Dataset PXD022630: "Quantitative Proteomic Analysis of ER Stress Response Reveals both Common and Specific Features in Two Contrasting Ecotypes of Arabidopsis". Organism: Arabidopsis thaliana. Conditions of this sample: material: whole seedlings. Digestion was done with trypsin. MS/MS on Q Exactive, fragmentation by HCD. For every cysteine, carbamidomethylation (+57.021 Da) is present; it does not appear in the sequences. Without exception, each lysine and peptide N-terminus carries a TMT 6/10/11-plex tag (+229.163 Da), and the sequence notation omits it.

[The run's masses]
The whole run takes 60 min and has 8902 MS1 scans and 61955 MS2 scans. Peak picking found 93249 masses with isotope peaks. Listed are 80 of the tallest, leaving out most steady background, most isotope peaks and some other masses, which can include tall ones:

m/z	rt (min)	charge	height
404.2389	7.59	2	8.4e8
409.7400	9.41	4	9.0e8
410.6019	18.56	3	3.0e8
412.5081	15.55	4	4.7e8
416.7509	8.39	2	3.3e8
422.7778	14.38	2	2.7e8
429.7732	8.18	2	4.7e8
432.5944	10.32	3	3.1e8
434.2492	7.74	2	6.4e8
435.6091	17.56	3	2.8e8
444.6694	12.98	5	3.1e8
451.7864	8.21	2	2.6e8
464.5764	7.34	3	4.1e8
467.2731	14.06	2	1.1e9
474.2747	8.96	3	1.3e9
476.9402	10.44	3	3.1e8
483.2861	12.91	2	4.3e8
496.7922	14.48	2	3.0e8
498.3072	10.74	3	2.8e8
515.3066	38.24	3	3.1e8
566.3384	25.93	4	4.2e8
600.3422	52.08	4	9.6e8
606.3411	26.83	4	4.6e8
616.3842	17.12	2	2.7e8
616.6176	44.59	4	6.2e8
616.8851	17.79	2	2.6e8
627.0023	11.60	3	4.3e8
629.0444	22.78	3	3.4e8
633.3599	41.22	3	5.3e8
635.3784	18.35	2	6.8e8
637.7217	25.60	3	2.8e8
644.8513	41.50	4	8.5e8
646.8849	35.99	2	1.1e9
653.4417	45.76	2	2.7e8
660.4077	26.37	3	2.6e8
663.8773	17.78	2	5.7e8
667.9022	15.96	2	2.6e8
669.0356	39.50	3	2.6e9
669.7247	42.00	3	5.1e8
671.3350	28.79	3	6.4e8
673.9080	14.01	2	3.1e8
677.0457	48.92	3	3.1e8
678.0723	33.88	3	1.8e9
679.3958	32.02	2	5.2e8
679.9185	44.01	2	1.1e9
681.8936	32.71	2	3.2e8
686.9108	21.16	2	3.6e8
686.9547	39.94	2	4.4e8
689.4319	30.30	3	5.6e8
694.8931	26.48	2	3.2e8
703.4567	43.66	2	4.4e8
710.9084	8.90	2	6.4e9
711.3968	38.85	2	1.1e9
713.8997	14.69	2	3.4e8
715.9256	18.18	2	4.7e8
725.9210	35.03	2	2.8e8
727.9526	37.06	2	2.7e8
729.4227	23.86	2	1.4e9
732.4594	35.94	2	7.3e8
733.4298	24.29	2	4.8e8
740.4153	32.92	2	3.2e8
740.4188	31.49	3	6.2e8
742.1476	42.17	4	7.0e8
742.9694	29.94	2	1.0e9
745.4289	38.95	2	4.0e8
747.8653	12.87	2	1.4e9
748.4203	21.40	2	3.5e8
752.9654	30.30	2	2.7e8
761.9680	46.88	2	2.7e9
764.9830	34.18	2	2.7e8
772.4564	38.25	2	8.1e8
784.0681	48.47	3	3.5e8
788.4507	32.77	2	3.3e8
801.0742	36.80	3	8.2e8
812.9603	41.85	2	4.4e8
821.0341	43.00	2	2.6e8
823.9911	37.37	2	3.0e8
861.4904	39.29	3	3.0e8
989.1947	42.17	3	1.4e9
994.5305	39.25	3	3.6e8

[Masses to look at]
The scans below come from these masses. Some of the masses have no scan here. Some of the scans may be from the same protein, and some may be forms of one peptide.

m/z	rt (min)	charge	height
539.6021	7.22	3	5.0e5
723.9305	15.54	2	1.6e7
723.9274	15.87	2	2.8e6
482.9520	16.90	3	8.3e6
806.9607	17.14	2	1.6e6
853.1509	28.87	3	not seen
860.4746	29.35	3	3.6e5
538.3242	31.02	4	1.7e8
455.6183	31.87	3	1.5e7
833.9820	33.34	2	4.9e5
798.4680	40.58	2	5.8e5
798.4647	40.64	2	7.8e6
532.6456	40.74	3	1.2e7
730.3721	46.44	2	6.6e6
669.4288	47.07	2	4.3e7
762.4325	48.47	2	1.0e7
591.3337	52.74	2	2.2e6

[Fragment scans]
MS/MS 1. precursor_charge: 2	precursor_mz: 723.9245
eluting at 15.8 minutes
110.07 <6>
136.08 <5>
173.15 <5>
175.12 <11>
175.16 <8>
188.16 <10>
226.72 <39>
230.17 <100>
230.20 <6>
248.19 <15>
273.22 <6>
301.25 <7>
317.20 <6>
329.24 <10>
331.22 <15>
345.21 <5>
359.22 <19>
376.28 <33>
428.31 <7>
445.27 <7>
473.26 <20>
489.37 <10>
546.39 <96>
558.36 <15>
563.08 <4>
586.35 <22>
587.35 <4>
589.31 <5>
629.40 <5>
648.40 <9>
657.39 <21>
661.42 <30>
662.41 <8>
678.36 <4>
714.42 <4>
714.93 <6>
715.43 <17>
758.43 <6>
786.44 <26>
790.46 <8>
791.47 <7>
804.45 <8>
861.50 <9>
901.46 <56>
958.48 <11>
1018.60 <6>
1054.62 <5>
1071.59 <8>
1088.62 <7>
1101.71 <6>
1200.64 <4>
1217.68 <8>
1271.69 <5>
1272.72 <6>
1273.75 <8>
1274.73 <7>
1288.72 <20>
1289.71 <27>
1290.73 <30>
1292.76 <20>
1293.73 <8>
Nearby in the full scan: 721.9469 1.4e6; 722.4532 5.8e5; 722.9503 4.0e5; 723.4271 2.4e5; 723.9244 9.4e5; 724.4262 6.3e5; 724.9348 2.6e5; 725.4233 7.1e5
Ranking: {"ENLAEN(deam)GIK": 0.99}
Assigned peaks: 376.28 y1, 489.37 y2, 546.39 y3, 661.42 y4, 790.46 y5, 861.50 y6, 1088.62 y8, 359.22 b1, 473.26 b2, 586.35 b3, 657.39 b4, 786.44 b5, 901.46 b6, 958.48 b7, 331.22 a1, 445.27 a2, 558.36 a3, 629.40 a4, 758.43 a5, 714.93 prec-18^2+, 715.43 prec-17^2+, 230.17 whole tag, 587.35 b3 M+1, 662.41 y4 M+1, 791.47 y5 M+1

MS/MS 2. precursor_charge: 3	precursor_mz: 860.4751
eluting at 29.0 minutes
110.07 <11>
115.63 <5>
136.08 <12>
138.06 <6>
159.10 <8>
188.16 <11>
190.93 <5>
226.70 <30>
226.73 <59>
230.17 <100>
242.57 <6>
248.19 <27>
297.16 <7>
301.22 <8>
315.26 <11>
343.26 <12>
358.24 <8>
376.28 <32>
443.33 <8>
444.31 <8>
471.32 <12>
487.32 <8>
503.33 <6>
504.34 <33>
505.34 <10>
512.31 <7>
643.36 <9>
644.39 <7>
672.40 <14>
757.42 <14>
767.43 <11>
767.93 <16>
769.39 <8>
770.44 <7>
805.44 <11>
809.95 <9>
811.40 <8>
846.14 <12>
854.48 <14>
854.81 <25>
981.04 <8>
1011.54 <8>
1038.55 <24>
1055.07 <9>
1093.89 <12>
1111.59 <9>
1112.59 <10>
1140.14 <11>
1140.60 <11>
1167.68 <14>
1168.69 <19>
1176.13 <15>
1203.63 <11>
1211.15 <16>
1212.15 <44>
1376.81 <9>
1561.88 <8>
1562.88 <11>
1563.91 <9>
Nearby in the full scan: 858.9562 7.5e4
Ranking: {"AGISNLTGVQGAVNIQGEDQK with a sodium ion in place of a proton (+21.982 Da) (unlocalised)": 0.40}
Assigned peaks: 376.28 y1, 504.34 y2, 769.39 y12^2+, 1011.54 y17^2+, 1055.07 y18^2+, 1111.59 y19^2+, 301.22 b1, 358.24 b2, 471.32 b3, 672.40 b5, 487.32 y2-17, 809.95 y13-18^2+, 443.33 a3, 854.48 prec-18^3+, 854.81 prec-17^3+, 230.17 whole tag

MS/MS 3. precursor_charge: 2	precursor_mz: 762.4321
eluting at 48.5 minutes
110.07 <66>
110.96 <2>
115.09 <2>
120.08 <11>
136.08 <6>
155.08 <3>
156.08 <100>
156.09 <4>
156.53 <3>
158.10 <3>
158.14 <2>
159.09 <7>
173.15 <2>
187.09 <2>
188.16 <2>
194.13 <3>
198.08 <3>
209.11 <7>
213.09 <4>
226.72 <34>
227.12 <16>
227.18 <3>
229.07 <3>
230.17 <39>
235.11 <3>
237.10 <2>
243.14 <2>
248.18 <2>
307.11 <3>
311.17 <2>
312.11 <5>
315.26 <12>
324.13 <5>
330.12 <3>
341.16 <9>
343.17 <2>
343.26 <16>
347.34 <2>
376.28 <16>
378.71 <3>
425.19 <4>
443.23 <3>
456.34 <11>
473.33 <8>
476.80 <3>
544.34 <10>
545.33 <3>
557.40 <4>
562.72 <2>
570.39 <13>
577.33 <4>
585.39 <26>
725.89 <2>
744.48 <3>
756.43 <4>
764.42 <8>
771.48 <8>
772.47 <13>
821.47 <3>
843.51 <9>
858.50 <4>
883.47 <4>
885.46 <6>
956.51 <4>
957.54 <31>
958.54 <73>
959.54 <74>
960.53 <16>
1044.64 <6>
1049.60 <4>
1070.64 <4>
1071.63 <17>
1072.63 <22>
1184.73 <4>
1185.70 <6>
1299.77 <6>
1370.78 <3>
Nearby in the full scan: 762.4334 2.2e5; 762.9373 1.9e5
Ranking: {"ILEWADIINAH": 0.99}
Assigned peaks: 156.08 y1, 227.12 y2, 341.16 y3, 343.26 b1, 456.34 b2, 585.39 b3, 771.48 b4, 957.54 b6, 209.11 y2-18, 324.13 y3-17, 315.26 a1, 557.40 a3, 110.07 imm. H, 159.09 imm. W, 230.17 whole tag

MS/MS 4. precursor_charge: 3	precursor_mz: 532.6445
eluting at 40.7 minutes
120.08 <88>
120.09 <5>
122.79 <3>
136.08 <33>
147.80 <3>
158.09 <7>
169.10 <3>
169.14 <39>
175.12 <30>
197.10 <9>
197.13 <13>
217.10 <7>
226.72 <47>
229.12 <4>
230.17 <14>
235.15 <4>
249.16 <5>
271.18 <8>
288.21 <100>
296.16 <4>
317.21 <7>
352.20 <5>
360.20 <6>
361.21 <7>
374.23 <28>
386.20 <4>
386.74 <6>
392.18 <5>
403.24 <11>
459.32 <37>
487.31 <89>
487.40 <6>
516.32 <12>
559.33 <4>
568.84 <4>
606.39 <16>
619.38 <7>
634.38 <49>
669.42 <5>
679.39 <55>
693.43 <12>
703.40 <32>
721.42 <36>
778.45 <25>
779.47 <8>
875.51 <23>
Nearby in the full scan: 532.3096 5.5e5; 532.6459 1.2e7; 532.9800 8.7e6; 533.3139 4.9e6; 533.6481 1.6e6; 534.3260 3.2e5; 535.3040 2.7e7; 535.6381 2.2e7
Ranking: {"SGIFSPVYIDLR": 0.99}
Assigned peaks: 175.12 y1, 288.21 y2, 403.24 y3, 516.32 y4, 679.39 y5, 778.45 y6, 875.51 y7, 317.21 b1, 374.23 b2, 487.31 b3, 634.38 b4, 721.42 b5, 158.09 y1-17, 271.18 y2-17, 386.20 y3-17, 703.40 b5-18, 459.32 a3, 606.39 a4, 693.43 a5, 169.14 int PV-28, 197.13 int PV, 229.12 int ID, 360.20 int PVY, 392.18 int YID, 120.08 imm. F, 136.08 imm. Y, 230.17 whole tag

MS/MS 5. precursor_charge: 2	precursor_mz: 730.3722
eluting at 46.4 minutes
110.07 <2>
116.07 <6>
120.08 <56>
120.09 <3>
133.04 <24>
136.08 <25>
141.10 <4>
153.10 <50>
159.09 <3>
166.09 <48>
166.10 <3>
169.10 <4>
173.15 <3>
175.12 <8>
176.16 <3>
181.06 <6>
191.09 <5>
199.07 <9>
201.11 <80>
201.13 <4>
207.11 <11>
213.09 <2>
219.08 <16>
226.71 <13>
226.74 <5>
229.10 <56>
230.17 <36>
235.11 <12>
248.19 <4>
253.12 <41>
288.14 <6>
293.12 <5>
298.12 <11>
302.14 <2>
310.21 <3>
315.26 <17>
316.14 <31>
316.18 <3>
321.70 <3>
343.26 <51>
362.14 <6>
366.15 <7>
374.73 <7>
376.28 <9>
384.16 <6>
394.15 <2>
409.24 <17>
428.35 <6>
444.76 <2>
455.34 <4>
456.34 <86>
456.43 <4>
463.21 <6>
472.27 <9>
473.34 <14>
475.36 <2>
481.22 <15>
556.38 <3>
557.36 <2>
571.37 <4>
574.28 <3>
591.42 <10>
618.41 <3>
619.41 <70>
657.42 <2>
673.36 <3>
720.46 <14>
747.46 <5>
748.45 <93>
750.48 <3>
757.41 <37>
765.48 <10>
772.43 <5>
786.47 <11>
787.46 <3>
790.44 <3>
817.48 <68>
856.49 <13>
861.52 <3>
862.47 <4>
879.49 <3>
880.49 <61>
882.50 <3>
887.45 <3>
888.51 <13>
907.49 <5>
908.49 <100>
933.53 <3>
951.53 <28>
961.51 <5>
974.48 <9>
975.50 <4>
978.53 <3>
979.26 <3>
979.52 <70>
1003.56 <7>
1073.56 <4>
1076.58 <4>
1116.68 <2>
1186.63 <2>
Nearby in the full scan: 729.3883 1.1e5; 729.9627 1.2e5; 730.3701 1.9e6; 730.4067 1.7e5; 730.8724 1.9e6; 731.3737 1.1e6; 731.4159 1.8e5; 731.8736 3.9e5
Ranking: {"LLYECAPMSF": 0.99}
Assigned peaks: 166.09 y1, 253.12 y2, 384.16 y3, 481.22 y4, 343.26 b1, 456.34 b2, 619.41 b3, 748.45 b4, 908.49 b5, 979.52 b6, 1076.58 b7, 235.11 y2-18, 366.15 y3-18, 463.21 y4-18, 961.51 b6-18, 315.26 a1, 428.35 a2, 591.42 a3, 720.46 a4, 880.49 a5, 951.53 a6, 141.10 int AP-28, 169.10 int AP, 191.09 int MS-28, 201.11 int PM-28, 219.08 int MS, 229.10 int PM, 293.12 int YE, 298.12 int PMS-18, 316.14 int PMS, 120.08 imm. F, 133.04 imm. C(cam), 136.08 imm. Y, 230.17 whole tag

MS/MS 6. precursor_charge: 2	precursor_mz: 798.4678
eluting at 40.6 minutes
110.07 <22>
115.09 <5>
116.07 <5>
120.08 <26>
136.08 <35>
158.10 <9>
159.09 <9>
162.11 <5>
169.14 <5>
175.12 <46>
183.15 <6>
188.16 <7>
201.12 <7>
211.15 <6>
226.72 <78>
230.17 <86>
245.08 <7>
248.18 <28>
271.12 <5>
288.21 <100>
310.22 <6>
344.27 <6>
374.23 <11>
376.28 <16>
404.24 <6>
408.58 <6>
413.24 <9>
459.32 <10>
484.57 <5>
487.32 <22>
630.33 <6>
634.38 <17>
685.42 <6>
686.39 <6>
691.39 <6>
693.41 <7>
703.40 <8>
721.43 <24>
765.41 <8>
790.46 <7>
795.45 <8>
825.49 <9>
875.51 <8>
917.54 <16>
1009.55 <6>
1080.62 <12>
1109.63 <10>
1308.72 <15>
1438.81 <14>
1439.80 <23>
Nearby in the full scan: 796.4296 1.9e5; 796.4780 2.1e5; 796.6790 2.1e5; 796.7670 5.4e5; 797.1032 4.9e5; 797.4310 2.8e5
The same neutral mass as scan 4, at another charge and at about the same time. The peaks in common include that scan's b2, b3, b4, b5, y1, y2 and y7.
Ranking: {"SGIFSPVYIDLR": 0.99}
Assigned peaks: 175.12 y1, 288.21 y2, 875.51 y7, 1109.63 y9, 374.23 b2, 487.32 b3, 634.38 b4, 721.43 b5, 917.54 b7, 1080.62 b8, 1308.72 b10, 158.10 y1-17, 703.40 b5-18, 459.32 a3, 120.08 imm. F, 136.08 imm. Y, 230.17 whole tag

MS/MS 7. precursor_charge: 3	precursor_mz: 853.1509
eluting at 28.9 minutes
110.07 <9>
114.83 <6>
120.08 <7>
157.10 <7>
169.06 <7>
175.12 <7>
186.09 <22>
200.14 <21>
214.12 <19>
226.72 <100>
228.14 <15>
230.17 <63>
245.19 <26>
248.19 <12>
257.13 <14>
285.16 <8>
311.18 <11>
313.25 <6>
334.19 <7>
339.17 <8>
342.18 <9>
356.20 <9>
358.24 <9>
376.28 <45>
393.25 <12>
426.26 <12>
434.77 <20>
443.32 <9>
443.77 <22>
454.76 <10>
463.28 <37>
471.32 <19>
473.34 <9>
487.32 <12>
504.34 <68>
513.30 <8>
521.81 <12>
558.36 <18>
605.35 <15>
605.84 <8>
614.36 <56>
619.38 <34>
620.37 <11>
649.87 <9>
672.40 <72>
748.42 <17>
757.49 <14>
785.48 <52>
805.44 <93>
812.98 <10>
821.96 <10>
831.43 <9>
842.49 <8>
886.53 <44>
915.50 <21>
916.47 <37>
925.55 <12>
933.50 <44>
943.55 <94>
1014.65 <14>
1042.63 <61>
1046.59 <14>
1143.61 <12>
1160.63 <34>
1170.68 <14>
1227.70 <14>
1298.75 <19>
Ranking: {"AGISNLTGVQGAVNIQGEDQK": 0.99}
Assigned peaks: 376.28 y1, 504.34 y2, 619.38 y3, 748.42 y4, 805.44 y5, 933.50 y6, 1046.59 y7, 1160.63 y8, 358.24 b2, 471.32 b3, 558.36 b4, 672.40 b5, 785.48 b6, 886.53 b7, 943.55 b8, 1042.63 b9, 1170.68 b10, 1227.70 b11, 1298.75 b12, 487.32 y2-17, 915.50 y6-18, 916.47 y6-17, 1143.61 y8-17, 925.55 b8-18, 443.32 a3, 757.49 a6, 157.10 int GV, 186.09 int QG, 200.14 int NL-28, 214.12 int VN, 228.14 int NL, 257.13 int QGA, 285.16 int GVQ, 342.18 int GVQG, 356.20 int NIQ, 230.17 whole tag, 620.37 y3 M+1

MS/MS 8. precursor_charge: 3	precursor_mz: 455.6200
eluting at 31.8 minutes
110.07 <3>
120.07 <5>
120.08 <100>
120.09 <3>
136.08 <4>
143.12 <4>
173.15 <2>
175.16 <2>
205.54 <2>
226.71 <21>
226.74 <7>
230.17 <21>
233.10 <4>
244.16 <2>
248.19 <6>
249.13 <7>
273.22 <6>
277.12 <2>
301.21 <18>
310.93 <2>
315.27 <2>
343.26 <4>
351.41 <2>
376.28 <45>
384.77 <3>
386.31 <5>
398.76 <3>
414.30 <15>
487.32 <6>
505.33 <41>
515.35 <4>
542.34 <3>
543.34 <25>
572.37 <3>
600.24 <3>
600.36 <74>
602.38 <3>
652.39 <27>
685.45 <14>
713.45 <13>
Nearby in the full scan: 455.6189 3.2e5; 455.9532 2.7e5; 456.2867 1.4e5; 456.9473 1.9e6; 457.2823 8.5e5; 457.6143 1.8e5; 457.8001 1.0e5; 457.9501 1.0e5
Ranking: {"AIEGIFEK": 0.99}
Assigned peaks: 376.28 y1, 505.33 y2, 652.39 y3, 301.21 b1, 414.30 b2, 543.34 b3, 600.36 b4, 713.45 b5, 487.32 y2-18, 244.16 y2-18^2+, 273.22 a1, 386.31 a2, 515.35 a3, 572.37 a4, 685.45 a5, 249.13 int FE-28, 277.12 int FE, 120.08 imm. F, 230.17 whole tag

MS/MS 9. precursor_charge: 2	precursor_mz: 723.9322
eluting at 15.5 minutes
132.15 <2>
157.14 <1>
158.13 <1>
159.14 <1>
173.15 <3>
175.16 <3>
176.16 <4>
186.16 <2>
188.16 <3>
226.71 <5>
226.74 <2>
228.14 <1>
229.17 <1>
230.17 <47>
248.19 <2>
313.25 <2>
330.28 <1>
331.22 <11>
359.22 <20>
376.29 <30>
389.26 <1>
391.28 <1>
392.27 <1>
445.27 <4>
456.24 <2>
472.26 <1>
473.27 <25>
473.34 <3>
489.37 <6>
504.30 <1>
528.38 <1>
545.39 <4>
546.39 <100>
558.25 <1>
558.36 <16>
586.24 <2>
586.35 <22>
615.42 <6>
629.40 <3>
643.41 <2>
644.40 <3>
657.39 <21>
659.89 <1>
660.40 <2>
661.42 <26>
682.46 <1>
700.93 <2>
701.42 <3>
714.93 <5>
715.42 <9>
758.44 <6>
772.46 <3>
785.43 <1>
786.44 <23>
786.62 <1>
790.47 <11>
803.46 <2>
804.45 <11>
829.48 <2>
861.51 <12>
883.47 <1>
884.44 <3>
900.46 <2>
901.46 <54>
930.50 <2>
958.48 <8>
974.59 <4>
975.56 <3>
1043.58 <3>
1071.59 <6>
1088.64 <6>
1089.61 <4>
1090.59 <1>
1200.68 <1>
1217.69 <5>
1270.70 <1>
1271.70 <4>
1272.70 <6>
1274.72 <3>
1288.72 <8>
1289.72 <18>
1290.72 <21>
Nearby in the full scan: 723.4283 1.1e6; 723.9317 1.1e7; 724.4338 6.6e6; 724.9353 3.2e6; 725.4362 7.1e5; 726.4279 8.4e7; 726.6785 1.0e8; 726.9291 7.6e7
Same precursor as scan 1 and at about the same time. Recurring here: scan 1's b7, y1, y2, y3, y4, y5, y6 and y8.
Ranking: {"ENLAEN(deam)GIK": 0.90}
Assigned peaks: 376.29 y1, 489.37 y2, 546.39 y3, 661.42 y4, 790.47 y5, 861.51 y6, 974.59 y7, 1088.64 y8, 359.22 b1, 473.27 b2, 586.35 b3, 657.39 b4, 786.44 b5, 901.46 b6, 958.48 b7, 528.38 y3-18, 643.41 y4-18, 644.40 y4-17, 772.46 y5-18, 456.24 b2-17, 884.44 b6-17, 331.22 a1, 445.27 a2, 558.36 a3, 629.40 a4, 758.44 a5, 930.50 a7, 714.93 prec-18^2+, 715.42 prec-17^2+, 228.14 int NL, 230.17 whole tag

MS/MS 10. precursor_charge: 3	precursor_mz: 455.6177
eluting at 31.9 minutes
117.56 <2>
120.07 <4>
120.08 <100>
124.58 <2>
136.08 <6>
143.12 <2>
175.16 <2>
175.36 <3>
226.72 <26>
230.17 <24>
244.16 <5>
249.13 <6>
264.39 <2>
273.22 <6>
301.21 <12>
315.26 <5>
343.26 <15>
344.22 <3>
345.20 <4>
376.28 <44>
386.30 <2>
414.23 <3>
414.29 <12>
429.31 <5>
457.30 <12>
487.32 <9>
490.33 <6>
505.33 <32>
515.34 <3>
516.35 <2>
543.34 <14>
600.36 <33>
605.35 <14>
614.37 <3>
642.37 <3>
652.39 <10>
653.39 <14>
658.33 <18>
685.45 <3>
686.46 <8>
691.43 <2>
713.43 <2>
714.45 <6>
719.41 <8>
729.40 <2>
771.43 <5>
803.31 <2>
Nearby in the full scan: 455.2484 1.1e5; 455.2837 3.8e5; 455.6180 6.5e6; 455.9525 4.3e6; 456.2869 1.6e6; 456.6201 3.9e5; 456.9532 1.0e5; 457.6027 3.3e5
The same precursor as scan 8 and at about the same time. The peaks in common include that scan's b1, b2, b3, b4, y1, y2 and y3.
Ranking: {"AIEGIFEK": 0.99}
Assigned peaks: 376.28 y1, 505.33 y2, 652.39 y3, 301.21 b1, 414.29 b2, 543.34 b3, 600.36 b4, 487.32 y2-18, 244.16 y2-18^2+, 273.22 a1, 386.30 a2, 515.34 a3, 120.08 imm. F, 230.17 whole tag

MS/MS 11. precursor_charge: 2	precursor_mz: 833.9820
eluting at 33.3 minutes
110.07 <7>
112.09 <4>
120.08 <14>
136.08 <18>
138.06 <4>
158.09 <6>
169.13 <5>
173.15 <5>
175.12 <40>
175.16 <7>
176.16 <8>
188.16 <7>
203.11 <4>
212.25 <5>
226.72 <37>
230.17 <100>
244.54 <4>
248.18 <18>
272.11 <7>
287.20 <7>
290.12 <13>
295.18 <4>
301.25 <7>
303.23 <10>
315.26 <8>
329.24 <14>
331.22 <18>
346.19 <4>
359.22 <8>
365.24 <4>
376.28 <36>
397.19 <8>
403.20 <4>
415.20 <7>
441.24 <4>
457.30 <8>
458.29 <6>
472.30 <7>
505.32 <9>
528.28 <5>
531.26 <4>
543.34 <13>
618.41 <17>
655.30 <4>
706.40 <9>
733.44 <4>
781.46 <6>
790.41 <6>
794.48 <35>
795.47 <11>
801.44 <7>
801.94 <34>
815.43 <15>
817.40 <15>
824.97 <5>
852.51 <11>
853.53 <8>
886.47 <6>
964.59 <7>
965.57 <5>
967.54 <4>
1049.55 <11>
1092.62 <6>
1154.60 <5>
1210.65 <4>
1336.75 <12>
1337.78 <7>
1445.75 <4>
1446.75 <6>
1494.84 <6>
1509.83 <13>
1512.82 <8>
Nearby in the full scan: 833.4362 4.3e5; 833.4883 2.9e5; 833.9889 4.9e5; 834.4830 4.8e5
Ranking: {"VQGWN(deam)AYLEK": 0.99}
Assigned peaks: 376.28 y1, 505.32 y2, 618.41 y3, 781.46 y4, 852.51 y5, 967.54 y6, 1210.65 y8, 329.24 b1, 457.30 b2, 815.43 b5, 886.47 b6, 1049.55 b7, 301.25 a1, 824.97 prec-18^2+, 136.08 imm. Y, 230.17 whole tag

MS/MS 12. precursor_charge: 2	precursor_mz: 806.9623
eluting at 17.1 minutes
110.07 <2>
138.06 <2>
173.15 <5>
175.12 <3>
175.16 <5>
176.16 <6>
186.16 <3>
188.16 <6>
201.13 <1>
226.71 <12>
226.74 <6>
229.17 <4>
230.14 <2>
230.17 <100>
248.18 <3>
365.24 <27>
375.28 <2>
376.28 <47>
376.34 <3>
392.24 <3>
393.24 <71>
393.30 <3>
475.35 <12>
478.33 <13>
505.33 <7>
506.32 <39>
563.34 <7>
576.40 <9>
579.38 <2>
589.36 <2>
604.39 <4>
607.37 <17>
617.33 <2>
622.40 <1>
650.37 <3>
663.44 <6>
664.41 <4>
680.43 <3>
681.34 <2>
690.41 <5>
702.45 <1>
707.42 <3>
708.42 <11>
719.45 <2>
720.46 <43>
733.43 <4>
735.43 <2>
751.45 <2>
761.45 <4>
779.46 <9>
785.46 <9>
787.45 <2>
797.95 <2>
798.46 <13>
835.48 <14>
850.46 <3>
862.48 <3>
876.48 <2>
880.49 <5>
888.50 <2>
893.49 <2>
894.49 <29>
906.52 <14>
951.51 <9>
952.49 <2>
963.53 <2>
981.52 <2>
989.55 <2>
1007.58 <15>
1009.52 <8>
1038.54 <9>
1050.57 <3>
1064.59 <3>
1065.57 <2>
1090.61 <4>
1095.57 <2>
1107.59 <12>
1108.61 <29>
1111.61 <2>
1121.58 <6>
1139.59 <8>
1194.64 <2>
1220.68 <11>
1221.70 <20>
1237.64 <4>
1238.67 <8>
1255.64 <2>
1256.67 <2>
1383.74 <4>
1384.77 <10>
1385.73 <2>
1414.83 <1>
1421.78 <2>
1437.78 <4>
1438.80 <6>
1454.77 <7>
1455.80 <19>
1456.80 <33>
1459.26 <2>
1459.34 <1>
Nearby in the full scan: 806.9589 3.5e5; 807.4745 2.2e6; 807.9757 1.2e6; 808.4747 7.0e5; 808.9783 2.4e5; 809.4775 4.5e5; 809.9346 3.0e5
Ranking: {"YIGSTEEVEK": 0.99}
Assigned peaks: 376.28 y1, 505.33 y2, 604.39 y3, 733.43 y4, 862.48 y5, 963.53 y6, 1050.57 y7, 1107.59 y8, 1220.68 y9, 393.24 b1, 506.32 b2, 563.34 b3, 650.37 b4, 751.45 b5, 880.49 b6, 1009.52 b7, 1108.61 b8, 1237.64 b9, 1090.61 b8-18, 365.24 a1, 478.33 a2, 981.52 a7, 797.95 prec-18^2+, 798.46 prec-17^2+, 230.17 whole tag

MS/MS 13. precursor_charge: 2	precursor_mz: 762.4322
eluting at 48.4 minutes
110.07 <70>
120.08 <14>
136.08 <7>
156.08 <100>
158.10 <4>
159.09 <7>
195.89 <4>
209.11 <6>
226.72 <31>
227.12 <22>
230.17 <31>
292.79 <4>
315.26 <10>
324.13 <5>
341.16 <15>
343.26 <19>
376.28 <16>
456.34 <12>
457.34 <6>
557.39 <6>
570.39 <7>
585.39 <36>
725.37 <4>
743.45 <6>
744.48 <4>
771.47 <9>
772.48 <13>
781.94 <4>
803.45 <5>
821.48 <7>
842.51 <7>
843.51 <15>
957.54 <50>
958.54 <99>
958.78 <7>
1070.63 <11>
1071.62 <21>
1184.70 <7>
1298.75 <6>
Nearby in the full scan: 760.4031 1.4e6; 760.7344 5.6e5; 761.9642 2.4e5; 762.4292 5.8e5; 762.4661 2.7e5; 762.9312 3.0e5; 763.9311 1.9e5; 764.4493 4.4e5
The same precursor as scan 3 and at about the same time. The peaks in common include that scan's b1, b2, b3, b4, b6, y1, y2 and y3.
Ranking: {"ILEWADIINAH": 0.99}
Assigned peaks: 156.08 y1, 227.12 y2, 341.16 y3, 343.26 b1, 456.34 b2, 585.39 b3, 771.47 b4, 842.51 b5, 957.54 b6, 1070.63 b7, 209.11 y2-18, 324.13 y3-17, 315.26 a1, 557.39 a3, 110.07 imm. H, 159.09 imm. W, 230.17 whole tag, 457.34 b2 M+1

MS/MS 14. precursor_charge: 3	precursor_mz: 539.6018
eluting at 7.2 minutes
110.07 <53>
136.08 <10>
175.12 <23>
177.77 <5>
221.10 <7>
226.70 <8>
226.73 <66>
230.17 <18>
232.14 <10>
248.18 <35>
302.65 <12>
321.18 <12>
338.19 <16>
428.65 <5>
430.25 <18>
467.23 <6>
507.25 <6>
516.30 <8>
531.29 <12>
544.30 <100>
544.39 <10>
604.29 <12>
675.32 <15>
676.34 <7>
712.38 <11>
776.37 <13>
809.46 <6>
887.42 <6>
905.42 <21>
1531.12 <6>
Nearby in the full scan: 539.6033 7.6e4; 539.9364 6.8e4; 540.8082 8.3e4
Ranking: {"AENPAETAHEYR": 0.90}
Assigned peaks: 175.12 y1, 338.19 y2, 467.23 y3, 604.29 y4, 302.65 y4^2+, 675.32 y5, 776.37 y6, 905.42 y7, 430.25 b2, 544.30 b3, 712.38 b5, 516.30 a3, 110.07 imm. H, 136.08 imm. Y, 230.17 whole tag, 676.34 y5 M+1

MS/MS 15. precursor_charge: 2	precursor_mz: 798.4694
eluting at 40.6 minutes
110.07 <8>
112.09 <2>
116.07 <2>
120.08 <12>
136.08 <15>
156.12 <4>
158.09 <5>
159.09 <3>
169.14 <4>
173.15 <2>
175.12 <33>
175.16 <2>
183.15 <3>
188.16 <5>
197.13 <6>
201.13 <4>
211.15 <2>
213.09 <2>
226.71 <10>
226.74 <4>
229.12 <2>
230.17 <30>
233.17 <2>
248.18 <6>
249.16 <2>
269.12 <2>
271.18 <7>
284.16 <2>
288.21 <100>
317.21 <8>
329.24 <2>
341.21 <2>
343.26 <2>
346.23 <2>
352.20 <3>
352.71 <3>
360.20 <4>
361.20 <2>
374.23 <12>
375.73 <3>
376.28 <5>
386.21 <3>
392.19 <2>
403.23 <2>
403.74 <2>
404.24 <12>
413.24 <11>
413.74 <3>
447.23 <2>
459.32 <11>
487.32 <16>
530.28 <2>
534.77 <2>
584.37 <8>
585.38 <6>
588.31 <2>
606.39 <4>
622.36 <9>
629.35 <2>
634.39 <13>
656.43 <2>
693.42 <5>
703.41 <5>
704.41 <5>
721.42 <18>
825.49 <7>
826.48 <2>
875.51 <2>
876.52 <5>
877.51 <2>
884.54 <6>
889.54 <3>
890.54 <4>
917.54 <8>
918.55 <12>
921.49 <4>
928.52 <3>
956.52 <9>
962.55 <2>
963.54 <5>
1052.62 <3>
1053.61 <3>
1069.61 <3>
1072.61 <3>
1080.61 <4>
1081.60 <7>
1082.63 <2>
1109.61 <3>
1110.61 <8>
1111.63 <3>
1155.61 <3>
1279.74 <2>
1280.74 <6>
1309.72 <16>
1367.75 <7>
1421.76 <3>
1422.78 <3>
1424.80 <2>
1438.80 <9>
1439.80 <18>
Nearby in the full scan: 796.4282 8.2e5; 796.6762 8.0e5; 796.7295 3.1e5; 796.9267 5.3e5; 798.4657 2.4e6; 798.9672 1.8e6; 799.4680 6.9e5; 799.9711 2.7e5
The same precursor as scan 6 and at about the same time. The peaks in common include scan 6's b4, b5, b7, b8, y1, y2, y7 and y9.
Ranking: {"SGIFSPVYIDLR": 0.99}
Assigned peaks: 175.12 y1, 288.21 y2, 403.23 y3, 875.51 y7, 962.55 y8, 1109.61 y9, 1279.74 y11, 317.21 b1, 374.23 b2, 487.32 b3, 634.39 b4, 721.42 b5, 917.54 b7, 1080.61 b8, 158.09 y1-17, 271.18 y2-17, 386.21 y3-17, 703.41 b5-18, 346.23 a2, 459.32 a3, 606.39 a4, 693.42 a5, 889.54 a7, 1052.62 a8, 169.14 int PV-28, 197.13 int PV, 201.13 int ID-28, 229.12 int ID, 284.16 int SPV, 360.20 int PVY, 392.19 int YID, 447.23 int SPVY, 588.31 int PVYID, 112.09 imm. R-17, 120.08 imm. F, 136.08 imm. Y, 230.17 whole tag, 1053.61 a8 M+1

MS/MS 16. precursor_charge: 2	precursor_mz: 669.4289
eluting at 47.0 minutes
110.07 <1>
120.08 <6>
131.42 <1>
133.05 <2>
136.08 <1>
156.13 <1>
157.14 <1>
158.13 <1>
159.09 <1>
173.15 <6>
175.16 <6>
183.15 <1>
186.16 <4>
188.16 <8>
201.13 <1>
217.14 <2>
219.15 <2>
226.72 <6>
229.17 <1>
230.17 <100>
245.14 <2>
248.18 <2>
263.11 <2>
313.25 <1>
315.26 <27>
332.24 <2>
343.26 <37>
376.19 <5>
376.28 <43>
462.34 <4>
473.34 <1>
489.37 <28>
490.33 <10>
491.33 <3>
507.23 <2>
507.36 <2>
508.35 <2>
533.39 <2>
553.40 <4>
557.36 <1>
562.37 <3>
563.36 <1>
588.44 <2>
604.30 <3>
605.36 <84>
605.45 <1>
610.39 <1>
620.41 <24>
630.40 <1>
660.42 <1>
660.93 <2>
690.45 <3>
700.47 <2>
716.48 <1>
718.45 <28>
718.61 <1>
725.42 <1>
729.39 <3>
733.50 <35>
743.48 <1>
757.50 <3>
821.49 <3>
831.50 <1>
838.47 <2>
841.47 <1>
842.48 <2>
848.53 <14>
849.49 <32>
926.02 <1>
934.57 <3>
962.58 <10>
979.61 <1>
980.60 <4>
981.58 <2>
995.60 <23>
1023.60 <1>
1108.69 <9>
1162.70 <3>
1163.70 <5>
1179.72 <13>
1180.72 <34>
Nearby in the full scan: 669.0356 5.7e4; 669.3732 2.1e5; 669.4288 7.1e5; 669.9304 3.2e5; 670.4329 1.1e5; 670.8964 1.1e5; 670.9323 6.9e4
Ranking: {"LFDIMLK": 0.99}
Assigned peaks: 376.28 y1, 489.37 y2, 620.41 y3, 733.50 y4, 848.53 y5, 995.60 y6, 343.26 b1, 490.33 b2, 605.36 b3, 718.45 b4, 849.49 b5, 962.58 b6, 831.50 y5-17, 315.26 a1, 462.34 a2, 690.45 a4, 821.49 a5, 934.57 a6, 660.42 prec-18^2+, 217.14 int IM-28, 245.14 int IM, 263.11 int FD, 376.19 int FDI, 507.23 int FDIM, 120.08 imm. F, 230.17 whole tag, 660.93 prec-18^2+ M+1

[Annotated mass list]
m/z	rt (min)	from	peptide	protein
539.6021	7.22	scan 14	AENPAETAHEYR	PYRE-F
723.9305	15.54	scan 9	ENLAEN(deam)GIK	PYRE-F
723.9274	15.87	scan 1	ENLAEN(deam)GIK	PYRE-F
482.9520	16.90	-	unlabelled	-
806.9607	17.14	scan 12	YIGSTEEVEK	CFBP1
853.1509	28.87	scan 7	AGISNLTGVQGAVNIQGEDQK	CFBP1
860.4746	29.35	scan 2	AGISNLTGVQGAVNIQGEDQK, carrying a sodium ion in place of a proton (+21.982 Da) at an undetermined site (only a guess)	CFBP1, if the peptide is right
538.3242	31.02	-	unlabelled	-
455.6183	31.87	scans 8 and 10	AIEGIFEK	PYRE-F
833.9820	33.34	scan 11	VQGWN(deam)AYLEK	PYRE-F
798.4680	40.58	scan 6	SGIFSPVYIDLR	PYRE-F
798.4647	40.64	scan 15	SGIFSPVYIDLR	PYRE-F
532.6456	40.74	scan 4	SGIFSPVYIDLR	PYRE-F
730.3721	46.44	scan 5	LLYECAPMSF	CFBP1
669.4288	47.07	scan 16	LFDIMLK	PYRE-F
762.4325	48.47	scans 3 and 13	ILEWADIINAH	PYRE-F
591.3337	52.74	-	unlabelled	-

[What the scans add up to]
- Scans 1, 3, 4, 6, 8, 9, 10, 11, 13, 14, 15 and 16: 7 peptides of Uridine 5'-monophosphate synthase (PYRE-F, Q42586). These scans cover residues 26-37, 103-110, 156-164, 234-240, 324-334 and 452-473 of its 476 residues.
- Scans 5, 7 and 12: 3 peptides of Fructose-1,6-bisphosphatase 1, chloroplastic (CFBP1, P25851). These scans cover residues 121-141, 362-371 and 402-411 of its 417 residues. Scan 2 may belong here too.